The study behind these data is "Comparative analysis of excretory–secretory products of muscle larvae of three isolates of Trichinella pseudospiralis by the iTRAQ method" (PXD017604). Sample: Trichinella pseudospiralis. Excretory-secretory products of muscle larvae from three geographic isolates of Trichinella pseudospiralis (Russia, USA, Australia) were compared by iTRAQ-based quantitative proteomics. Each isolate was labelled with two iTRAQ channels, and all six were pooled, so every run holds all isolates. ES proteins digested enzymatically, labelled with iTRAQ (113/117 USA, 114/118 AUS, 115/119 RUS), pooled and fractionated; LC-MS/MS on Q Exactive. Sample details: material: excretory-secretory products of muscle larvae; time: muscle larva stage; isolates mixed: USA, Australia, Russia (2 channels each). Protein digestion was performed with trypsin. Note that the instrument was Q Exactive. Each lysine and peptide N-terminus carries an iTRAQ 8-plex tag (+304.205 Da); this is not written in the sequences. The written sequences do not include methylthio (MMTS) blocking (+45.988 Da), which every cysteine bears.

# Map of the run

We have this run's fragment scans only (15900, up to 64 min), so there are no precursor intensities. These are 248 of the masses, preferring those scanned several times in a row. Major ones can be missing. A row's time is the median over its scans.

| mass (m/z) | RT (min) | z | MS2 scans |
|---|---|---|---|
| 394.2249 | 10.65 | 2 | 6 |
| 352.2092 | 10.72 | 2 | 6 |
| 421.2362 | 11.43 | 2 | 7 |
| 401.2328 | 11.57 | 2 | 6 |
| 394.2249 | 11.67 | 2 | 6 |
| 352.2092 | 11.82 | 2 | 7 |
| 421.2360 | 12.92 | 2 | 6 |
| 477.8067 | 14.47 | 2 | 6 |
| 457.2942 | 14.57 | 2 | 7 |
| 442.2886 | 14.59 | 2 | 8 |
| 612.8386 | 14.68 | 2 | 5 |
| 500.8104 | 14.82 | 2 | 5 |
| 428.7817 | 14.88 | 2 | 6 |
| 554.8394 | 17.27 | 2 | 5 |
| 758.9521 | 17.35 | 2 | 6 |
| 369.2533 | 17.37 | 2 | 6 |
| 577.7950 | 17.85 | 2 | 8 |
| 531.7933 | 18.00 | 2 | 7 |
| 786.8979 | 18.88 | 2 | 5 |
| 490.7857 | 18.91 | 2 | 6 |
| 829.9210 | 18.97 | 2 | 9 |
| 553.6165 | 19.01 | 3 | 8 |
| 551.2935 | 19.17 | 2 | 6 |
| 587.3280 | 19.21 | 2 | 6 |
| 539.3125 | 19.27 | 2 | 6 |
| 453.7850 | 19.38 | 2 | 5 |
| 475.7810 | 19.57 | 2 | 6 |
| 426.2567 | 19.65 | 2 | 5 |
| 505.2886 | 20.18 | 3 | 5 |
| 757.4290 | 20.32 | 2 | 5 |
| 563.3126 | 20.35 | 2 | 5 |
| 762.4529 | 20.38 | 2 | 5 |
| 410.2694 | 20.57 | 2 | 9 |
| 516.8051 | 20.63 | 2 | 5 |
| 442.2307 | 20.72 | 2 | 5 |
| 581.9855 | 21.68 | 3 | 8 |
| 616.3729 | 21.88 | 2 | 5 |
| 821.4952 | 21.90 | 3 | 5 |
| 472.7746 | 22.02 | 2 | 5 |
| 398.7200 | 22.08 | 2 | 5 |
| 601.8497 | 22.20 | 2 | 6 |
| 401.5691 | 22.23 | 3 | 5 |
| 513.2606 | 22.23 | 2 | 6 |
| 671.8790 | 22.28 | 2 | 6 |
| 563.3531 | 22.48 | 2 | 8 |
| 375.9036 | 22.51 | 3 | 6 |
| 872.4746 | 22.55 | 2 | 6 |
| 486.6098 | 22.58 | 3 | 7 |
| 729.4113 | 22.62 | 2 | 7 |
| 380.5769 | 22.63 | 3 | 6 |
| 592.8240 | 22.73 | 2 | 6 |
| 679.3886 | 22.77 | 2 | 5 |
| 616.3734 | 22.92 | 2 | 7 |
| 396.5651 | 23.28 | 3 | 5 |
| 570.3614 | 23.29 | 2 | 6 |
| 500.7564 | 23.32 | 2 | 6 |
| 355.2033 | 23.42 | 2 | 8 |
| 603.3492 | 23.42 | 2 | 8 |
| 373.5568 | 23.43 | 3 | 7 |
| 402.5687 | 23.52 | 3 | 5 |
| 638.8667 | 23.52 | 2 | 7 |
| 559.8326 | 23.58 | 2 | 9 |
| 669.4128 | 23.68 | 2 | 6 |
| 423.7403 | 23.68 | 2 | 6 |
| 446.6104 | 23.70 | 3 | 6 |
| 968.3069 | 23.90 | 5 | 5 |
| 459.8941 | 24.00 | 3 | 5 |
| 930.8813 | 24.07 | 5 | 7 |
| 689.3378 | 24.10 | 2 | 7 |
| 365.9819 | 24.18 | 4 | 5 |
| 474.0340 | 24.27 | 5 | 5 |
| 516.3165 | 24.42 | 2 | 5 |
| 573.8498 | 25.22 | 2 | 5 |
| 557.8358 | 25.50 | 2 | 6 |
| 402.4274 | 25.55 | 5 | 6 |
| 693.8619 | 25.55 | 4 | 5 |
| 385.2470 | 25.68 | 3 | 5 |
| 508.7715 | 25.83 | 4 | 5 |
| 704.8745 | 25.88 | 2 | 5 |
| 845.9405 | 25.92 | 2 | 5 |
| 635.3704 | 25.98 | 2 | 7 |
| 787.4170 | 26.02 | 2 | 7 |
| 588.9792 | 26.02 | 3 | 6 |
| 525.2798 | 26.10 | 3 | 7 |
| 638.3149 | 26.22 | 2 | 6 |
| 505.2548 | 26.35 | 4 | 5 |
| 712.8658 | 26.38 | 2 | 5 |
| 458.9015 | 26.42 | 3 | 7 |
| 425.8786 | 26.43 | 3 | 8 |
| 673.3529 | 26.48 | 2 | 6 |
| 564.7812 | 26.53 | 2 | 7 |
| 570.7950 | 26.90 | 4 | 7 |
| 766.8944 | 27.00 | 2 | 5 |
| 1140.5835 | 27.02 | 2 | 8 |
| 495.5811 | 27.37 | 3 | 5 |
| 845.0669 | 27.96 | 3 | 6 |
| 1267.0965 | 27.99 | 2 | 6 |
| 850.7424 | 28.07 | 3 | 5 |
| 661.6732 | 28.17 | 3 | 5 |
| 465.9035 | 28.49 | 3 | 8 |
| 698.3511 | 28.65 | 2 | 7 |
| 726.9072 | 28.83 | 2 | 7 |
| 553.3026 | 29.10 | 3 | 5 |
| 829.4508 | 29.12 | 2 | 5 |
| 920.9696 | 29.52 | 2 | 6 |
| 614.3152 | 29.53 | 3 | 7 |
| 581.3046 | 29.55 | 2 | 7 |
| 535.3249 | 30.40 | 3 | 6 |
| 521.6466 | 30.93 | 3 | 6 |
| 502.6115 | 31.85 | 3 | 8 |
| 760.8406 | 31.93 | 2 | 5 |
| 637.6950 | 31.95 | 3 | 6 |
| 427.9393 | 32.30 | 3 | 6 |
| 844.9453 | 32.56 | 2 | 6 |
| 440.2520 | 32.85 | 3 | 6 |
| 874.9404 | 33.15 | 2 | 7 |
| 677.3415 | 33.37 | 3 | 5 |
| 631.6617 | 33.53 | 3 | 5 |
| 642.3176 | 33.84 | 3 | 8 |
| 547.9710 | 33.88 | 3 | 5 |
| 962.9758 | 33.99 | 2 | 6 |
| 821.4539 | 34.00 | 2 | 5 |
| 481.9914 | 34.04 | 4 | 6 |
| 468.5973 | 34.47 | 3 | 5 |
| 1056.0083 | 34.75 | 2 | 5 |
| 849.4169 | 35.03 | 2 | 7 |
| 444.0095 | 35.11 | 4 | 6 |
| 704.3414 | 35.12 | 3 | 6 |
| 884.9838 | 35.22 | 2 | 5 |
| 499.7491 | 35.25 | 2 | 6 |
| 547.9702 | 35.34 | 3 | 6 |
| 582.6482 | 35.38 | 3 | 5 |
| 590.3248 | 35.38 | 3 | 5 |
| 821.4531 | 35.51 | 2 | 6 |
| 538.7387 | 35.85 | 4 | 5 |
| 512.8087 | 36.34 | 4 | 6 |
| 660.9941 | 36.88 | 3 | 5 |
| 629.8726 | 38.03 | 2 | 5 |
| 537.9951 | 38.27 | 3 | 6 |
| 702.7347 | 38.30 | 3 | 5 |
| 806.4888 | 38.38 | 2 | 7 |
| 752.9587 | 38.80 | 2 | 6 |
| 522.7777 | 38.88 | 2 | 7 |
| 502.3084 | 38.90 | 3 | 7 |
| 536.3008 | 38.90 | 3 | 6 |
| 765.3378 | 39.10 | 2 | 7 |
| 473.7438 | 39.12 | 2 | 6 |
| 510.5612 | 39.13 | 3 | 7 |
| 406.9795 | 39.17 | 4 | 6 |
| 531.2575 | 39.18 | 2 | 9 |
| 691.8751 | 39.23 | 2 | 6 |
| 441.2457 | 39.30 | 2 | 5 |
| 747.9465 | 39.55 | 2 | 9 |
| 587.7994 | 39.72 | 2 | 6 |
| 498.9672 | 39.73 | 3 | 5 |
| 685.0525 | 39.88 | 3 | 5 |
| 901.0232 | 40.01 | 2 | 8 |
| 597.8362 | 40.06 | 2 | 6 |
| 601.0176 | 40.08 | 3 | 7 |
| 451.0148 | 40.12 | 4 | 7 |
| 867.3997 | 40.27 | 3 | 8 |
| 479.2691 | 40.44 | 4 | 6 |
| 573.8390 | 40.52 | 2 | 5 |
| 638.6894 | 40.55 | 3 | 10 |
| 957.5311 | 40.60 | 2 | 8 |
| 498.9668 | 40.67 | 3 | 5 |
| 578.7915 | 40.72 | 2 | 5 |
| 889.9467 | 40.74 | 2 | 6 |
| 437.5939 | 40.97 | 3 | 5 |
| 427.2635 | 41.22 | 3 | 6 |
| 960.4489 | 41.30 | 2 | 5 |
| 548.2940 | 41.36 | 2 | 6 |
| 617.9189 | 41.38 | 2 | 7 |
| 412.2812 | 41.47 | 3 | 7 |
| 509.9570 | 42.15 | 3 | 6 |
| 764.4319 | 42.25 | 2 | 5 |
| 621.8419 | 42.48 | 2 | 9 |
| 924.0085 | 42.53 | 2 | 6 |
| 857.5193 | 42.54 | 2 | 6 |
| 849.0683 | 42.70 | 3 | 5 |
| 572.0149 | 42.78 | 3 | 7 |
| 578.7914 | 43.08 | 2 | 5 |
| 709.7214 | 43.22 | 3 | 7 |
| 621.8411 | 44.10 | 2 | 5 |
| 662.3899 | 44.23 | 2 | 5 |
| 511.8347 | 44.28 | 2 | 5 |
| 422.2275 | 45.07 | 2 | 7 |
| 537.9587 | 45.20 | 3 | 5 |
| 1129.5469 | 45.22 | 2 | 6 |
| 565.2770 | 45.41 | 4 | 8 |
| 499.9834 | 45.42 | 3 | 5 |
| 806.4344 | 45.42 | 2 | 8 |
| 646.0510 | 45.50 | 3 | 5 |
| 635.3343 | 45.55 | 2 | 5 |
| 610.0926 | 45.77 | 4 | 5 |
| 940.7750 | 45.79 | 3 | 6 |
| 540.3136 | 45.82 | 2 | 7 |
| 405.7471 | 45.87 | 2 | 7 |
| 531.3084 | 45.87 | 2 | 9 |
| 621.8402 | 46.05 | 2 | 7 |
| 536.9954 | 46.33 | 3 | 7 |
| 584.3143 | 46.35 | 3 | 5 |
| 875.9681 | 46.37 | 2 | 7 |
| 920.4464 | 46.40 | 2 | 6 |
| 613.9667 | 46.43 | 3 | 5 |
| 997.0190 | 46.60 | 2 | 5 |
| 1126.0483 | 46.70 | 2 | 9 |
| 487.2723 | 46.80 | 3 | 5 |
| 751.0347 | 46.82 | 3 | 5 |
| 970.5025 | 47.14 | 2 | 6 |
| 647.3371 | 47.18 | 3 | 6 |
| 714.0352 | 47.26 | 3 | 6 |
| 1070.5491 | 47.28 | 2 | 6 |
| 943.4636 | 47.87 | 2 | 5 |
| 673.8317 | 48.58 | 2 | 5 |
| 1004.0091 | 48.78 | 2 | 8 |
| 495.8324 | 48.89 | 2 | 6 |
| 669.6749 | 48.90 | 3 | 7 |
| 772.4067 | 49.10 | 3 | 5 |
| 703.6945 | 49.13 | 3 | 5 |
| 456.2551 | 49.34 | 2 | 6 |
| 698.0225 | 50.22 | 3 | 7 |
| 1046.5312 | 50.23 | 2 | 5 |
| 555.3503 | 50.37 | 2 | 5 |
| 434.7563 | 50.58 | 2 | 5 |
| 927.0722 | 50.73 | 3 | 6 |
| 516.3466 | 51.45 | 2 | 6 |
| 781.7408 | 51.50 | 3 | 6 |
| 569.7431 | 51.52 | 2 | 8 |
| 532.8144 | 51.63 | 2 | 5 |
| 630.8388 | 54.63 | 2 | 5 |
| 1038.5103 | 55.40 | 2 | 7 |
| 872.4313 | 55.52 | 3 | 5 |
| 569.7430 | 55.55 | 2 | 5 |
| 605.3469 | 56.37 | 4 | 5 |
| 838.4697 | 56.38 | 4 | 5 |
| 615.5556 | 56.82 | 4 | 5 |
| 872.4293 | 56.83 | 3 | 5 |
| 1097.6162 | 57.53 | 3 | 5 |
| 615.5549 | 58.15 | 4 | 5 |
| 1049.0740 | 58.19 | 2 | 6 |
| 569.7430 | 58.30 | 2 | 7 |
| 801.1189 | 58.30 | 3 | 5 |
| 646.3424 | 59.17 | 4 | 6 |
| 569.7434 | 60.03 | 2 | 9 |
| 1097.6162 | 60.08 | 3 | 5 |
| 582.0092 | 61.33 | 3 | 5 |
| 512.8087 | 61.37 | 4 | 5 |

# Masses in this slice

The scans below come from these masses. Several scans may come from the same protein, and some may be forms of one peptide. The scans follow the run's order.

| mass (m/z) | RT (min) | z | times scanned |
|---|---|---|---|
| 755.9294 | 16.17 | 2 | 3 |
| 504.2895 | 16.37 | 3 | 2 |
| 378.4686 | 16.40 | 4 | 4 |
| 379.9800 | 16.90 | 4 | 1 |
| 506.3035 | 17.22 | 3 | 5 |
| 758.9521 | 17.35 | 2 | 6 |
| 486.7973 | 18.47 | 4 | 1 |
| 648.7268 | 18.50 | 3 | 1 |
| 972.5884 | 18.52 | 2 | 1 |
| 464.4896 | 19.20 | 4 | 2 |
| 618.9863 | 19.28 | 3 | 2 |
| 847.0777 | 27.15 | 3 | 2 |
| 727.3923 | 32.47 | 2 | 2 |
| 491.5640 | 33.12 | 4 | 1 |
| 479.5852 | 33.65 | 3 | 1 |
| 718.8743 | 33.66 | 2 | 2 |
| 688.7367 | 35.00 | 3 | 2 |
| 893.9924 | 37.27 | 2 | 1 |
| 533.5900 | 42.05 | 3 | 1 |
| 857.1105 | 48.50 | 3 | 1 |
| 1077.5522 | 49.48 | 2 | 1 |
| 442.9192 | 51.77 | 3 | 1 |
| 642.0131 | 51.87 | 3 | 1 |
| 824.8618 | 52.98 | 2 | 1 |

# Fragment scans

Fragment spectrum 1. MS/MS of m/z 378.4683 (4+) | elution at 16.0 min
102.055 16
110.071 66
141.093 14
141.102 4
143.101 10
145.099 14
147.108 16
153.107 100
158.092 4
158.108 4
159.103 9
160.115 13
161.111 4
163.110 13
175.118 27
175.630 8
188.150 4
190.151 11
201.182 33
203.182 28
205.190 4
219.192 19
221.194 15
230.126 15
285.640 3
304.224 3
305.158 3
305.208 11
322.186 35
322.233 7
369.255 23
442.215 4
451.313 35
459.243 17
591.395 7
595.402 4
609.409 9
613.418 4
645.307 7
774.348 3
Top hit: KEGEHFR (prob. 99%)
Protein: N-acetylglucosamine-6-phosphate deacetylase (AMDHD2, A0A0V1KDP7)
Identified fragments:
102.055 immonium E
110.071 immonium H
158.092 y1-NH3+
175.118 y1+
230.126 y3++
285.640 y4-H2O++
305.158 y2-NH3+
322.186 y2+
369.255 b1++
442.215 y3-NH3+
459.243 y3+
645.307 y5+
774.348 y6+

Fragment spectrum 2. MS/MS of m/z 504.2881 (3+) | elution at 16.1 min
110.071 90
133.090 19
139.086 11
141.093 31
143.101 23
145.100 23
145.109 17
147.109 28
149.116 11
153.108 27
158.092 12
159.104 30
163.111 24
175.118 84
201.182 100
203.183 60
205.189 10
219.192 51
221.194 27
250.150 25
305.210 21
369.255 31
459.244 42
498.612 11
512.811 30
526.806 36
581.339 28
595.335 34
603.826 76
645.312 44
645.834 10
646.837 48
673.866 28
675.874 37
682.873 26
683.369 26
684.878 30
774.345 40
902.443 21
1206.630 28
The same neutral mass as scan 1, at another charge and at about the same time. The peaks in common include that scan's b1++, y1+, y3+, y5+ and y6+.
Top hit: KEGEHFR (prob. 98%)
Protein: N-acetylglucosamine-6-phosphate deacetylase (AMDHD2, A0A0V1KDP7)
Identified fragments:
110.071 immonium H
158.092 y1-NH3+
175.118 y1+
305.210 whole tag
369.255 b1++
459.244 y3+
498.612 prec-NH3+++
526.806 b4++
595.335 b5++
645.312 y5+
774.345 y6+

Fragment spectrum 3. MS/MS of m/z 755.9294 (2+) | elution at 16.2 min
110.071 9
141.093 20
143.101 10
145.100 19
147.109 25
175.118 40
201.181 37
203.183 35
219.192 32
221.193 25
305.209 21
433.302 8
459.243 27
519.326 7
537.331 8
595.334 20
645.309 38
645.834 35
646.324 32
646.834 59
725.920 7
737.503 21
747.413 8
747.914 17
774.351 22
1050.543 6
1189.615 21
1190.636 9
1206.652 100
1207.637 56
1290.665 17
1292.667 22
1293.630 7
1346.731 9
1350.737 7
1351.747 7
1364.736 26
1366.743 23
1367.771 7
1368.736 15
Same neutral mass as scan 1, at another charge and at about the same time. Recurring here: scan 1's y1+, y3+, y5+ and y6+.
Top hit: KEGEHFR (prob. 95%)
Protein: N-acetylglucosamine-6-phosphate deacetylase (AMDHD2, A0A0V1KDP7)
Identified fragments:
110.071 immonium H
175.118 y1+
305.209 whole tag
459.243 y3+
595.334 b5++
645.309 y5+
737.503 b1+
747.413 prec-NH3++
774.351 y6+

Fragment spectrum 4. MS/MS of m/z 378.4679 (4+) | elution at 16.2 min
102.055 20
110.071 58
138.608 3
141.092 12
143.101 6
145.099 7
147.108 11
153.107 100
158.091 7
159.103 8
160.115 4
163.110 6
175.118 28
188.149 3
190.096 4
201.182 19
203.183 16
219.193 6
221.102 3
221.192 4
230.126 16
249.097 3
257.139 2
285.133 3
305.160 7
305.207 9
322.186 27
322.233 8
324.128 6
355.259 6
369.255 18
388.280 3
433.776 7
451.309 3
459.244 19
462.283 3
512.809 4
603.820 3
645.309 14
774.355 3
The same neutral mass as scan 2, in a different charge state and at about the same time. The peaks in common include that scan's b1++, y1+, y3+, y5+ and y6+.
Top hit: KEGEHFR (prob. 99%)
Protein: N-acetylglucosamine-6-phosphate deacetylase (AMDHD2, A0A0V1KDP7)
Identified fragments:
102.055 immonium E
110.071 immonium H
158.091 y1-NH3+
175.118 y1+
230.126 y3++
257.139 int(HF-CO)
285.133 int(HF)
305.160 y2-NH3+
322.186 y2+
324.128 int(GEH)
369.255 b1++
433.776 b2++
459.244 y3+
645.309 y5+
774.355 y6+

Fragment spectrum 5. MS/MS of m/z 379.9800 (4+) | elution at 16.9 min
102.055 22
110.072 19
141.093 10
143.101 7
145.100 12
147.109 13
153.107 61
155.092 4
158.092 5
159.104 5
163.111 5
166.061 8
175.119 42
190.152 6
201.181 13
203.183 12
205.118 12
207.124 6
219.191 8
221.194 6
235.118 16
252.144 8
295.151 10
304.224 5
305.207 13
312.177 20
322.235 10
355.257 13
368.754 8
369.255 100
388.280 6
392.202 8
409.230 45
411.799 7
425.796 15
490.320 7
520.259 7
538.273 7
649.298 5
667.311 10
Top hit: KLEEPHR (prob. 99%)
Protein: Serine protease 30 (Tmprss15, A0A0V1F0K8)
Identified fragments:
102.055 immonium E
110.072 immonium H
158.092 y1-NH3+
175.119 y1+
205.118 y3++
207.124 int(PH-CO)
235.118 int(PH)
295.151 y2-NH3+
312.177 y2+
369.255 b1++
392.202 y3-NH3+
409.230 y3+
425.796 b2++
490.320 b3++
520.259 y4-H2O+
538.273 y4+
649.298 y5-H2O+
667.311 y5+

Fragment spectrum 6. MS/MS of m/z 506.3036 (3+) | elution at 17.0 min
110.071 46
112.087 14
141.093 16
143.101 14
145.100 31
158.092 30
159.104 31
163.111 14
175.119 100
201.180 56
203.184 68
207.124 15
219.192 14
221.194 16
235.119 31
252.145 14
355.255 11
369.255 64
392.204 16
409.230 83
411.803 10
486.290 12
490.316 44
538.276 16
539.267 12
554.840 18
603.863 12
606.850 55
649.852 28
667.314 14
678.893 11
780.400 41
The same neutral mass as scan 5, at another charge and at about the same time. Shared peaks include that scan's b1++, b3++, y1+, y3+, y4+ and y5+.
Top hit: KLEEPHR (prob. 98%)
Protein: Serine protease 30 (Tmprss15, A0A0V1F0K8)
Identified fragments:
110.071 immonium H
112.087 immonium R-NH3
158.092 y1-NH3+
175.119 y1+
207.124 int(PH-CO)
235.119 int(PH)
369.255 b1++
392.204 y3-NH3+
409.230 y3+
490.316 b3++
538.276 y4+
554.840 b4++
667.314 y5+
780.400 y6+

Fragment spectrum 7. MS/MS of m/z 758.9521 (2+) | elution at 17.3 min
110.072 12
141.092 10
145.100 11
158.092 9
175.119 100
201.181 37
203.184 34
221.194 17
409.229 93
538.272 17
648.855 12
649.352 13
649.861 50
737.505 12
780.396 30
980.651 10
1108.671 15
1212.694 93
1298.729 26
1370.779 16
Same neutral mass as scan 6, at another charge and at about the same time. Shared peaks include scan 6's y1+, y3+, y4+ and y6+.
Top hit: KLEEPHR (prob. 95%)
Protein: Serine protease 30 (Tmprss15, A0A0V1F0K8)
Identified fragments:
110.072 immonium H
158.092 y1-NH3+
175.119 y1+
409.229 y3+
538.272 y4+
737.505 b1+
780.396 y6+
1108.671 b4+

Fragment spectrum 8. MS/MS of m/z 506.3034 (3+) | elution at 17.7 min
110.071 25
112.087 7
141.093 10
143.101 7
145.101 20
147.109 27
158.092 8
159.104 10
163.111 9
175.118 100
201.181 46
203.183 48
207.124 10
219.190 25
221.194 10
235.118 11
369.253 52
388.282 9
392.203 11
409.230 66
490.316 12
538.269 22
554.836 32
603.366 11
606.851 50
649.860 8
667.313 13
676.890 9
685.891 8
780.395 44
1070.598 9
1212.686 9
Same precursor as scan 6. The peaks in common include that scan's b1++, b3++, b4++, y1+, y3+, y4+, y5+ and y6+.
Top hit: KLEEPHR (prob. 99%)
Protein: Serine protease 30 (Tmprss15, A0A0V1F0K8)
Identified fragments:
110.071 immonium H
112.087 immonium R-NH3
158.092 y1-NH3+
175.118 y1+
207.124 int(PH-CO)
235.118 int(PH)
369.253 b1++
392.203 y3-NH3+
409.230 y3+
490.316 b3++
538.269 y4+
554.836 b4++
603.366 b5++
667.313 y5+
780.395 y6+

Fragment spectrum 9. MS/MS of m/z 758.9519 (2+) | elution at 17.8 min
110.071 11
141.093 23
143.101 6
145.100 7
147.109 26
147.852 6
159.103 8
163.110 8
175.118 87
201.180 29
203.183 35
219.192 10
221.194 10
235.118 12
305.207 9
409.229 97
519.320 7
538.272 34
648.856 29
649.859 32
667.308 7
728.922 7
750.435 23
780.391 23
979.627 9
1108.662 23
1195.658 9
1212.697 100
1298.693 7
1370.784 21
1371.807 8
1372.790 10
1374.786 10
The same neutral mass as scan 6, in a different charge state. Shared peaks include scan 6's y1+, y3+, y4+, y5+ and y6+.
Top hit: KLEEPHR (prob. 98%)
Protein: Serine protease 30 (Tmprss15, A0A0V1F0K8)
Identified fragments:
110.071 immonium H
175.118 y1+
235.118 int(PH)
305.207 whole tag
409.229 y3+
538.272 y4+
667.308 y5+
750.435 prec-NH3++
780.391 y6+
979.627 b3+
1108.662 b4+

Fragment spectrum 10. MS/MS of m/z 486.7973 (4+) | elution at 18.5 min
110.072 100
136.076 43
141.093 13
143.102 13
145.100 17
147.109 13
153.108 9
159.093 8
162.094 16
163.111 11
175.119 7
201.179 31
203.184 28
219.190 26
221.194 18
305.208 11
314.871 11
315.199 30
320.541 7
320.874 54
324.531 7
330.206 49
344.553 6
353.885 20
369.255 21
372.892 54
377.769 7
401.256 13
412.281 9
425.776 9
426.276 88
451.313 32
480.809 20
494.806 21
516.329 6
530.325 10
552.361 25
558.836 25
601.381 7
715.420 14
Top hit: KNHAGIYTK (prob. 99%)
Protein: Serine protease 30 (Tmprss15, A0A0V1F0K8)
Identified fragments:
110.072 immonium H
136.076 immonium Y
305.208 whole tag
330.206 b3+++
353.885 b4+++
369.255 b1++
372.892 b5+++
426.276 b2++
451.313 y1+
494.806 b3++
530.325 b4++
552.361 y2+
558.836 b5++
715.420 y3+

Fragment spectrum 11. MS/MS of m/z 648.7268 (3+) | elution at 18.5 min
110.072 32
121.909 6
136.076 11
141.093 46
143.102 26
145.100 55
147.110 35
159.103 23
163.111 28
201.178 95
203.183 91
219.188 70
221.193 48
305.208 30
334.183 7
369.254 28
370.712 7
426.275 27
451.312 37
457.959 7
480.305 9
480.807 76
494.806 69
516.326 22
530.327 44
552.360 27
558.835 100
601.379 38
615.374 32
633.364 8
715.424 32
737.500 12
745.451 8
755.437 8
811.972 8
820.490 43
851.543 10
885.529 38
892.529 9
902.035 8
Same neutral mass as scan 10, in a different charge state and at about the same time. The peaks in common include scan 10's b1++, b2++, b3++, b4++, b5++, y1+, y2+ and y3+.
Top hit: KNHAGIYTK (prob. 99%)
Protein: Serine protease 30 (Tmprss15, A0A0V1F0K8)
Identified fragments:
110.072 immonium H
136.076 immonium Y
305.208 whole tag
369.254 b1++
426.275 b2++
451.312 y1+
494.806 b3++
530.327 b4++
552.360 y2+
558.835 b5++
615.374 b6++
715.424 y3+
737.500 b1+
851.543 b2+
885.529 y5+

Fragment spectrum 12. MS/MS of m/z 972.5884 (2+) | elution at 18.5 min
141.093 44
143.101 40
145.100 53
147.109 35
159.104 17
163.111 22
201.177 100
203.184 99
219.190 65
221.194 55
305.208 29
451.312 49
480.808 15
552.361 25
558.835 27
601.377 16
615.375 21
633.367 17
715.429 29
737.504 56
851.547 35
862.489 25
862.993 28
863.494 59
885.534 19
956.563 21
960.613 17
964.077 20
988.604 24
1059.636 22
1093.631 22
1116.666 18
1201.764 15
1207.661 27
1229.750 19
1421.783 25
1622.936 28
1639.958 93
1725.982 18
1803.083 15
Same neutral mass as scan 10, at another charge and at about the same time. Recurring here: scan 10's b5++, y1+, y2+ and y3+.
Top hit: KNHAGIYTK (prob. 99%)
Protein: Serine protease 30 (Tmprss15, A0A0V1F0K8)
Identified fragments:
305.208 whole tag
451.312 y1+
552.361 y2+
558.835 b5++
615.375 b6++
715.429 y3+
737.504 b1+
851.547 b2+
885.534 y5+
956.563 y6+
960.613 a3+
964.077 prec-NH3++
988.604 b3+
1059.636 b4+
1093.631 y7+
1116.666 b5+
1207.661 y8+
1229.750 b6+

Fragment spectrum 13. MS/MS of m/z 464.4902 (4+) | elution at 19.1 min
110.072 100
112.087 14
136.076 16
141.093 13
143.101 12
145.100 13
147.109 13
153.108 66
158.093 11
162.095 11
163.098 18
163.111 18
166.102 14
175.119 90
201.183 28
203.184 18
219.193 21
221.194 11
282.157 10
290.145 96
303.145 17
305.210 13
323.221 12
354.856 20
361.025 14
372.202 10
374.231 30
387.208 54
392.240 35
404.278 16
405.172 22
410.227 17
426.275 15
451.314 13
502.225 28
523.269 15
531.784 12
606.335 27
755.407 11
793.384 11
Top hit: SVN[Deamidated]HYRPPPPN[Deamidated]DR (prob. 95%)
Protein: Serine protease 30 (Tmprss15, A0A0V1F0K8)
Identified fragments:
110.072 immonium H
112.087 immonium R-NH3
136.076 immonium Y
158.093 y1-NH3+
175.119 y1+
290.145 y2+
305.210 whole tag
354.856 b6+++
372.202 b4++
387.208 b7+++
392.240 b1+
405.172 y3+
502.225 y4+
523.269 b6-NH3++
531.784 b6++
606.335 b3+
793.384 y7+

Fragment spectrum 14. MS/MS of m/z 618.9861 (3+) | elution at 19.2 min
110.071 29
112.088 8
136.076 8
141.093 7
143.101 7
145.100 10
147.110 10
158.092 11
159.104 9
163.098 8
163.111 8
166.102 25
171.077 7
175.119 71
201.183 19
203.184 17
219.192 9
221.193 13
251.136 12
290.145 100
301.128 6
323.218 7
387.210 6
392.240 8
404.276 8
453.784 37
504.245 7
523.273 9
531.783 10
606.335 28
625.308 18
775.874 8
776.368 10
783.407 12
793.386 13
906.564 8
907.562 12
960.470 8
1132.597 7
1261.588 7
Top hit: SVN[Deamidated]HYRPPPPN[Deamidated]DR (prob. 45%); alternatively something unlisted (prob. 55%)
Protein: Serine protease 30 (Tmprss15, A0A0V1F0K8), if the peptide is right
Identified fragments:
110.071 immonium H
112.088 immonium R-NH3
136.076 immonium Y
158.092 y1-NH3+
175.119 y1+
290.145 y2+
301.128 int(HY)
392.240 b1+
504.245 int(PPPPN[Deamidated])
523.273 b6-NH3++
531.783 b6++
606.335 b3+
625.308 y10++
776.368 y7-NH3+
783.407 b11++
793.386 y7+

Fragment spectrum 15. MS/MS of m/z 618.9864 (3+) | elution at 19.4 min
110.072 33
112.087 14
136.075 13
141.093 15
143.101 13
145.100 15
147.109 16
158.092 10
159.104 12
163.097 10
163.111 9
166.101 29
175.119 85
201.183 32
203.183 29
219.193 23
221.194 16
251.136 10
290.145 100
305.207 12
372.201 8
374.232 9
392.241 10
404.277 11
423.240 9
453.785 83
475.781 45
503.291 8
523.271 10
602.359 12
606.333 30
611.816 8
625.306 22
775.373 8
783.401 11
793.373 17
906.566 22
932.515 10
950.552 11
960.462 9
Same neutral mass as scan 13, at another charge and at about the same time. The peaks in common include scan 13's b1+, b3+, b4++, y1+, y2+ and y7+.
Top hit: SVN[Deamidated]HYRPPPPN[Deamidated]DR (prob. 98%)
Protein: Serine protease 30 (Tmprss15, A0A0V1F0K8)
Identified fragments:
110.072 immonium H
112.087 immonium R-NH3
136.075 immonium Y
158.092 y1-NH3+
175.119 y1+
290.145 y2+
372.201 b4++
392.241 b1+
523.271 b6-NH3++
606.333 b3+
625.306 y10++
775.373 y7-H2O+
783.401 b11++
793.373 y7+

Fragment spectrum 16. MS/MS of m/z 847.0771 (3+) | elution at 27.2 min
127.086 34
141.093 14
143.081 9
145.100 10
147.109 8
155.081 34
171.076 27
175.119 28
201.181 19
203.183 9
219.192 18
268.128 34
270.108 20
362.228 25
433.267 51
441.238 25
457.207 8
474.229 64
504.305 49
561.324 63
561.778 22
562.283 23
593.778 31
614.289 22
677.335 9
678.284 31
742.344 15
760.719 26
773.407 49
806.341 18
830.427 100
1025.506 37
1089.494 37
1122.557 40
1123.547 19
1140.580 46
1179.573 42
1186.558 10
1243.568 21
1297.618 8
Top hit: no peptide assigned

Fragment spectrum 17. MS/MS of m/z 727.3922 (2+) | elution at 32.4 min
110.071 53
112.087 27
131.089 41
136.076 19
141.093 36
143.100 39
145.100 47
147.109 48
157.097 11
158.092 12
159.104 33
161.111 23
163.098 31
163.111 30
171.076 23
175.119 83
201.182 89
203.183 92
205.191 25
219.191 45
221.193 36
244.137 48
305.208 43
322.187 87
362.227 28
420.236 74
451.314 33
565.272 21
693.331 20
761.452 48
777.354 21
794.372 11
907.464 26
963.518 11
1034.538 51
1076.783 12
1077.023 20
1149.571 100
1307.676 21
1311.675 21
Top hit: N[Deamidated]ASDTILTASR (prob. 99%)
Protein: Serine protease 30 (Tmprss15, A0A0V1F0K8)
Identified fragments:
112.087 immonium R-NH3
158.092 y1-NH3+
175.119 y1+
244.137 y2-H2O+
322.187 y6-NH3++
420.236 b1+
693.331 b4+
761.452 y7+
777.354 b5-NH3+
794.372 b5+
907.464 b6+
963.518 y9+
1034.538 y10+

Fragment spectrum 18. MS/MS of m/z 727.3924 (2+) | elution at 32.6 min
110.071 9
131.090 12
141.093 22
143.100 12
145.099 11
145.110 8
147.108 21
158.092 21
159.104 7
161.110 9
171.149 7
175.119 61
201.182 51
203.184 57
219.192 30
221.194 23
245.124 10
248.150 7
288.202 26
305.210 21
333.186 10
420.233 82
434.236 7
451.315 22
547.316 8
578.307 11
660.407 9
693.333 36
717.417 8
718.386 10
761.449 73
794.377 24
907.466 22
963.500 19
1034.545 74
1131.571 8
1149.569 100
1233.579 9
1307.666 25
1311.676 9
Same precursor as scan 17 and at about the same time. Recurring here: scan 17's b1+, b4+, b5+, b6+, y1+, y7+, y9+ and y10+.
Top hit: N[Deamidated]ASDTILTASR (prob. 99%)
Protein: Serine protease 30 (Tmprss15, A0A0V1F0K8)
Identified fragments:
158.092 y1-NH3+
175.119 y1+
245.124 y2-NH3+
305.210 whole tag
333.186 y3+
420.233 b1+
434.236 y4+
547.316 y5+
578.307 b3+
660.407 y6+
693.333 b4+
718.386 prec-H2O++
761.449 y7+
794.377 b5+
907.466 b6+
963.500 y9+
1034.545 y10+

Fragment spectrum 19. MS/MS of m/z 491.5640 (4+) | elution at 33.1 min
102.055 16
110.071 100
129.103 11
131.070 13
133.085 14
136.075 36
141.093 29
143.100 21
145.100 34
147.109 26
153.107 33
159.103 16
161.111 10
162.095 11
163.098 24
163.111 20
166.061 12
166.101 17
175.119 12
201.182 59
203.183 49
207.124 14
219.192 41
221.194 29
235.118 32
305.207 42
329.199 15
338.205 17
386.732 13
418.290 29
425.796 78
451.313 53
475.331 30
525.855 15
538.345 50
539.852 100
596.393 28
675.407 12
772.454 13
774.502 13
Top hit: LKVEIPHSK (prob. 99%)
Protein: Serine protease 30 (Tmprss15, A0A0V1F0K8)
Identified fragments:
102.055 immonium E
110.071 immonium H
207.124 int(PH-CO)
235.118 int(PH)
305.207 whole tag
329.199 y3-H2O++
338.205 y3++
386.732 y4++
418.290 b1+
425.796 b2++
451.313 y1+
475.331 b3++
538.345 y2+
539.852 b4++
596.393 b5++
675.407 y3+
772.454 y4+

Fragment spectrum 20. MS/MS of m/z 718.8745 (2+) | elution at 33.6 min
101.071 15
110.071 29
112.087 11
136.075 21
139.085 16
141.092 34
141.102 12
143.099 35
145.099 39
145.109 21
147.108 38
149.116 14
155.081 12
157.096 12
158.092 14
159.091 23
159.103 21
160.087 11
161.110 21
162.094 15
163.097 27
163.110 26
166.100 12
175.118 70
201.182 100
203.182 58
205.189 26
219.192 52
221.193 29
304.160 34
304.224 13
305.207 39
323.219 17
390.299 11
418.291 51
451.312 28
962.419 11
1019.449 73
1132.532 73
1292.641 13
Top hit: IGGSWQAEER (prob. 90%)
Protein: Galectin (GAL-1, A0A0V0XGD9)
Identified fragments:
101.071 immonium Q
112.087 immonium R-NH3
158.092 y1-NH3+
159.091 immonium W
175.118 y1+
304.160 y2+
390.299 a1+
418.291 b1+
962.419 y8+
1019.449 y9+

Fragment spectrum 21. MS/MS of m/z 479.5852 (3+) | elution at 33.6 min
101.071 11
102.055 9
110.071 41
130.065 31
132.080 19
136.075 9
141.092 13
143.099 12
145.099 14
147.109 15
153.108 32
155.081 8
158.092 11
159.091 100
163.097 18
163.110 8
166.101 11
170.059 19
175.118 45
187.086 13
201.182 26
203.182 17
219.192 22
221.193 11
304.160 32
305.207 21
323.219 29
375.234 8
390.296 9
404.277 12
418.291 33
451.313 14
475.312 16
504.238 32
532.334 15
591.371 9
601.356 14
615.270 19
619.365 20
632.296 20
Same neutral mass as scan 20, in a different charge state and at about the same time. The peaks in common include that scan's b1+, y1+ and y2+.
Top hit: IGGSWQAEER (prob. 99%)
Protein: Galectin (GAL-1, A0A0V0XGD9)
Identified fragments:
101.071 immonium Q
102.055 immonium E
158.092 y1-NH3+
159.091 immonium W
175.118 y1+
304.160 y2+
390.296 a1+
418.291 b1+
475.312 b2+
504.238 y4+
532.334 b3+
591.371 a4+
601.356 b4-H2O+
615.270 y5-NH3+
619.365 b4+
632.296 y5+

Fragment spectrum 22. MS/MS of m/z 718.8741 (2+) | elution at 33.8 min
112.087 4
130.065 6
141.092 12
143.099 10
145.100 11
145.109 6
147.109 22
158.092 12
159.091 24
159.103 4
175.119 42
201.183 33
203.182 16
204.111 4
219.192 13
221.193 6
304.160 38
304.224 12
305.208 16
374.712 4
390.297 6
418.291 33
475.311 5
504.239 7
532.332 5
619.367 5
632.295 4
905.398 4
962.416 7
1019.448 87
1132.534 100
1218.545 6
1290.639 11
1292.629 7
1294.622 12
The same neutral mass as scan 21, at another charge and at about the same time. Recurring here: that scan's b1+, b2+, b3+, b4+, y1+, y2+, y4+ and y5+.
Top hit: IGGSWQAEER (prob. 99%)
Protein: Galectin (GAL-1, A0A0V0XGD9)
Identified fragments:
112.087 immonium R-NH3
158.092 y1-NH3+
159.091 immonium W
175.119 y1+
304.160 y2+
305.208 whole tag
390.297 a1+
418.291 b1+
475.311 b2+
504.239 y4+
532.332 b3+
619.367 b4+
632.295 y5+
905.398 y7+
962.416 y8+
1019.448 y9+

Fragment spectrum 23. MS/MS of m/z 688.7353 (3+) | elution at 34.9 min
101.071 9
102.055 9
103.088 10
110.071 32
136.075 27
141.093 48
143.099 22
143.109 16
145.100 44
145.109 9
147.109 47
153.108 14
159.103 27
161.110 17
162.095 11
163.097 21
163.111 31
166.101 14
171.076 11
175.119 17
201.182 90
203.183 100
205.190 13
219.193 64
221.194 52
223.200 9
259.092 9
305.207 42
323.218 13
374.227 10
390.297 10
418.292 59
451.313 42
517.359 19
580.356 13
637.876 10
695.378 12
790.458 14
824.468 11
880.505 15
Top hit: IVTGDKFDEK (prob. 99%)
Protein: Phosphoglycerate kinase (pgk-1, A0A0V1FS41)
Identified fragments:
102.055 immonium E
305.207 whole tag
390.297 a1+
418.292 b1+
451.313 y1+
517.359 b2+
580.356 y2+
637.876 y5++
695.378 y3+
790.458 b5+

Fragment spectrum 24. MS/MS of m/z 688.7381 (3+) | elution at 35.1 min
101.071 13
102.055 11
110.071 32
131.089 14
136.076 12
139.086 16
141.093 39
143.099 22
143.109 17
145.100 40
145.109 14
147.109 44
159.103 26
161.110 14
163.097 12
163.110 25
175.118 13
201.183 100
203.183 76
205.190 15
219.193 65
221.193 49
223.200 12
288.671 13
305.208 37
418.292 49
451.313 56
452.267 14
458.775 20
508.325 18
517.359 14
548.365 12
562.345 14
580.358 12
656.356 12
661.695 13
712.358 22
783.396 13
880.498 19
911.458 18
The same precursor as scan 23 and at about the same time. Recurring here: that scan's b1+, b2+, y1+ and y2+.
Top hit: IVTGDKFDEK (prob. 55%); alternatively something unlisted (prob. 45%)
Protein: Phosphoglycerate kinase (pgk-1, A0A0V1FS41), if the peptide is right
Identified fragments:
102.055 immonium E
418.292 b1+
451.313 y1+
517.359 b2+
562.345 y2-H2O+
580.358 y2+

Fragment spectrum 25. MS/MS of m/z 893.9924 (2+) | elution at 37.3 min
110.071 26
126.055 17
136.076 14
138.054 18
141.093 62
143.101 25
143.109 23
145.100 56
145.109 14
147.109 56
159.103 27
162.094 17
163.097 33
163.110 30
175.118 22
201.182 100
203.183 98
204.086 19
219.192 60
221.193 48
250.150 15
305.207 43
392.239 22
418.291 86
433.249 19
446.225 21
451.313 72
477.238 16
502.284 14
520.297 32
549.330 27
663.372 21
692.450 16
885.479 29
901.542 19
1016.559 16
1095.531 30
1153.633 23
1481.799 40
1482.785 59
Top hit: LMNESTDLQK (prob. 55%); alternatively something unlisted (prob. 45%)
Protein: Tyrosine-protein kinase receptor (myo-3, A0A0V1JKD3), if the peptide is right
Identified fragments:
305.207 whole tag
418.291 b1+
451.313 y1+
549.330 b2+
663.372 b3+
692.450 y3+
885.479 prec-NH3++

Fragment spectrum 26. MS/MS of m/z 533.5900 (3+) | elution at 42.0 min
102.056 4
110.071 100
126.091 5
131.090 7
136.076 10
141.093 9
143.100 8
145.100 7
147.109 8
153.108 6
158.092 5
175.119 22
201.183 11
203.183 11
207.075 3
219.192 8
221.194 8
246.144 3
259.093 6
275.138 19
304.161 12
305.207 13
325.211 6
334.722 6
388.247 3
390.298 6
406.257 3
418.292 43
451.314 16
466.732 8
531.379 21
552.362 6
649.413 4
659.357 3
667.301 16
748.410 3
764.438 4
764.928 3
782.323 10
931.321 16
Top hit: LLHCN[Deamidated]AYEER (prob. 99%)
Protein: Prostasin (Prss8, A0A0V1EDE7)
Identified fragments:
102.056 immonium E
110.071 immonium H
136.076 immonium Y
158.092 y1-NH3+
175.119 y1+
259.093 int(EE)
304.161 y2+
334.722 b3++
390.298 a1+
418.292 b1+
466.732 b5++
531.379 b2+
667.301 y5+
782.323 y6+
931.321 y7+

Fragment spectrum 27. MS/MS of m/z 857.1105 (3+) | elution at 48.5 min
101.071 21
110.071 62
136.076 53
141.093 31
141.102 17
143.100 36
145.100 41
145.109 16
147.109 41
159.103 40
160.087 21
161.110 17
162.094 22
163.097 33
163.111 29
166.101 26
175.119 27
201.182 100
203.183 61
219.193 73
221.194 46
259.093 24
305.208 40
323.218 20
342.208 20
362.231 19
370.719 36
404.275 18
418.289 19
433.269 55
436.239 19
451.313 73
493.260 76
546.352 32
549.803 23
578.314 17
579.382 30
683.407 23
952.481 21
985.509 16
Top hit: QLHGMNIGN[Deamidated]SLFDEEGAK (prob. 50%); alternatively QLHGMNIGNSLFDEEGAK at M+1 (prob. 40%)
Protein: Phosphoglycerate kinase (pgk-1, A0A0V1FS41)
Identified fragments (best match):
101.071 immonium Q
110.071 immonium H
342.208 b3++
370.719 b4++
433.269 b1+
436.239 b5++
451.313 y1+
493.260 b6++
546.352 b2+
549.803 b7++
578.314 b8++
683.407 b3+
952.481 y6+
985.509 b6+

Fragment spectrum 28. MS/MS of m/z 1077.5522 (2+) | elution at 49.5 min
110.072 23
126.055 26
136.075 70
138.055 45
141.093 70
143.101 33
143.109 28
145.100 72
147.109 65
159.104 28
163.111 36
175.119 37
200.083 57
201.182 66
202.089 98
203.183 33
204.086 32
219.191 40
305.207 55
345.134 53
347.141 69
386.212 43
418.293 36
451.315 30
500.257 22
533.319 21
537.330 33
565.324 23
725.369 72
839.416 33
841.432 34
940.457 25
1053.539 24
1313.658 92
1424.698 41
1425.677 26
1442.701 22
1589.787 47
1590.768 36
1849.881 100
Top hit: PYFEPYLTNPQNPNR (prob. 99%)
Protein: Serine protease 30 (Tmprss15, A0A0V1F0K8)
Identified fragments:
136.075 immonium Y
175.119 y1+
386.212 y3+
500.257 y4+
537.330 a2+
565.324 b2+
725.369 y6+
839.416 y7+
841.432 b4+
940.457 y8+
1053.539 y9+
1313.658 y11+
1424.698 y12-H2O+
1425.677 y12-NH3+
1442.701 y12+
1589.787 y13+

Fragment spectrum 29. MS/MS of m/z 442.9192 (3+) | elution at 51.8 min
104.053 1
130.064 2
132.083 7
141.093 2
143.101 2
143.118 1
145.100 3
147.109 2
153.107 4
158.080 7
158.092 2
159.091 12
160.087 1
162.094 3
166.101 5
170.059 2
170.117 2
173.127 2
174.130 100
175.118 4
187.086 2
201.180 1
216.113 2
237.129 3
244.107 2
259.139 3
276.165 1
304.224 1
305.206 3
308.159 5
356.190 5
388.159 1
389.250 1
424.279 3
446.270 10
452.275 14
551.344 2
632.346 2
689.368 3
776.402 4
Top hit: FVSGWGLTR (prob. 99%)
Protein: Serine protease 30 (Tmprss15, A0A0V1F0K8)
Identified fragments:
158.092 y1-NH3+
159.091 immonium W
175.118 y1+
259.139 y2-NH3+
276.165 y2+
308.159 y5-NH3++
388.159 int(SGWG)
389.250 y3+
424.279 a1+
446.270 y4+
452.275 b1+
551.344 b2+
632.346 y5+
689.368 y6+
776.402 y7+

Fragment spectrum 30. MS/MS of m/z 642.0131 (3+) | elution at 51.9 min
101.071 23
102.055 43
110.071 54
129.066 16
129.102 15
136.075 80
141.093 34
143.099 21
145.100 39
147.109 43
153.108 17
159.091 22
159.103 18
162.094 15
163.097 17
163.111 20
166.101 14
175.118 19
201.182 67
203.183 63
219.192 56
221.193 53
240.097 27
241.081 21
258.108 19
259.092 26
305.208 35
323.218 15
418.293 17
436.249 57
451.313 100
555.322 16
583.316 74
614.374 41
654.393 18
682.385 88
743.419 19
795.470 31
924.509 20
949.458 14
Top hit: MFVLEQEEYK (prob. 99%)
Protein: Tyrosine-protein kinase receptor (myo-3, A0A0V1JKD3)
Identified fragments:
101.071 immonium Q
102.055 immonium E
136.075 immonium Y
305.208 whole tag
436.249 b1+
451.313 y1+
555.322 a2+
583.316 b2+
614.374 y2+
654.393 a3+
682.385 b3+
743.419 y3+
795.470 b4+
924.509 b5+

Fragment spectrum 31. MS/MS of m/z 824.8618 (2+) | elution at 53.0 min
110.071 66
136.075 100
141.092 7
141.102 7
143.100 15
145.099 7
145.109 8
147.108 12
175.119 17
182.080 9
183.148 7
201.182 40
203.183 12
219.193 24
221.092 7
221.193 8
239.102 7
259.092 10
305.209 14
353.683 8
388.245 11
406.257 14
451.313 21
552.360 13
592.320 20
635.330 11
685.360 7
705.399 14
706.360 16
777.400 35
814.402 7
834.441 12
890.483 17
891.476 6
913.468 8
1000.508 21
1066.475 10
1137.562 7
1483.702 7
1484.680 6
Top hit: TGQ[Deamidated]IECTYYGY (prob. 98%)
Protein: Uncharacterized protein (T4A_9357, A0A0V1G4H6)
Identified fragments:
136.075 immonium Y
182.080 y1+
221.092 y2-H2O+
239.102 y2+
305.209 whole tag
406.257 b1+
592.320 b3+
705.399 b4+
834.441 b5+
1066.475 b7-H2O+

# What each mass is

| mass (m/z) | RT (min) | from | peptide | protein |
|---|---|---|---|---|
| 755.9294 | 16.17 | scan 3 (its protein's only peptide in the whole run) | KEGEHFR | AMDHD2 (rests on one peptide) |
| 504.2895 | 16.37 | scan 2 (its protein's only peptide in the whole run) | KEGEHFR | AMDHD2 (rests on one peptide) |
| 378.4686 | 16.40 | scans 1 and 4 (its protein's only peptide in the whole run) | KEGEHFR | AMDHD2 (rests on one peptide) |
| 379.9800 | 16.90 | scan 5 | KLEEPHR | Tmprss15 |
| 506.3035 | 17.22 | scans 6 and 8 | KLEEPHR | Tmprss15 |
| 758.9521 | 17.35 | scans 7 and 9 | KLEEPHR | Tmprss15 |
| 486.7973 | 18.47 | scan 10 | KNHAGIYTK | Tmprss15 |
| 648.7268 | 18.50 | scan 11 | KNHAGIYTK | Tmprss15 |
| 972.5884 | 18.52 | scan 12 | KNHAGIYTK | Tmprss15 |
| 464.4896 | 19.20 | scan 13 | SVN[Deamidated]HYRPPPPN[Deamidated]DR | Tmprss15 |
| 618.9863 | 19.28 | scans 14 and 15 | SVN[Deamidated]HYRPPPPN[Deamidated]DR | Tmprss15 |
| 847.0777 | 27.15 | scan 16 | no label | - |
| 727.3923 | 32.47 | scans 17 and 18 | N[Deamidated]ASDTILTASR | Tmprss15 |
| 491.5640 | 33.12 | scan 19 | LKVEIPHSK | Tmprss15 |
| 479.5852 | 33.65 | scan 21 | IGGSWQAEER | GAL-1 |
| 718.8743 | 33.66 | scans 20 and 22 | IGGSWQAEER | GAL-1 |
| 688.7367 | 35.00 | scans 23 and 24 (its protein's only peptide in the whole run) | IVTGDKFDEK | pgk-1 (rests on one peptide) |
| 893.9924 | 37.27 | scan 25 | LMNESTDLQK (uncertain) | myo-3, if the peptide is right |
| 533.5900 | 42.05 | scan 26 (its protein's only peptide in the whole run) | LLHCN[Deamidated]AYEER | Prss8 (rests on one peptide) |
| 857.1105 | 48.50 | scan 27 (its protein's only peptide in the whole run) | QLHGMNIGN[Deamidated]SLFDEEGAK (uncertain) | pgk-1 (rests on one peptide) |
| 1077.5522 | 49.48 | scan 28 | PYFEPYLTNPQNPNR | Tmprss15 |
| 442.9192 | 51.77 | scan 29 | FVSGWGLTR | Tmprss15 |
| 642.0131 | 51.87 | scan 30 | MFVLEQEEYK | myo-3 |
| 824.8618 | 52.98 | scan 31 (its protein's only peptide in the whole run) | TGQ[Deamidated]IECTYYGY | Uncharacterized protein (A0A0V1G4H6) (rests on one peptide) |

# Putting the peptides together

- Scans 5, 6, 7, 8, 9, 10, 11, 12, 13, 15, 17, 18, 19, 28 and 29: 7 peptides of Serine protease 30 (Tmprss15, A0A0V1F0K8). These scans cover residues 50-64, 140-146, 202-210, 613-625, 720-730, 788-796 and 897-905 of its 1119 residues. Scan 14 may belong here too.
- Scans 23 and 27: 2 peptides of Phosphoglycerate kinase (pgk-1, A0A0V1FS41). These scans cover residues 335-352 and 374-383 of its 650 residues. Scan 24 may belong here too.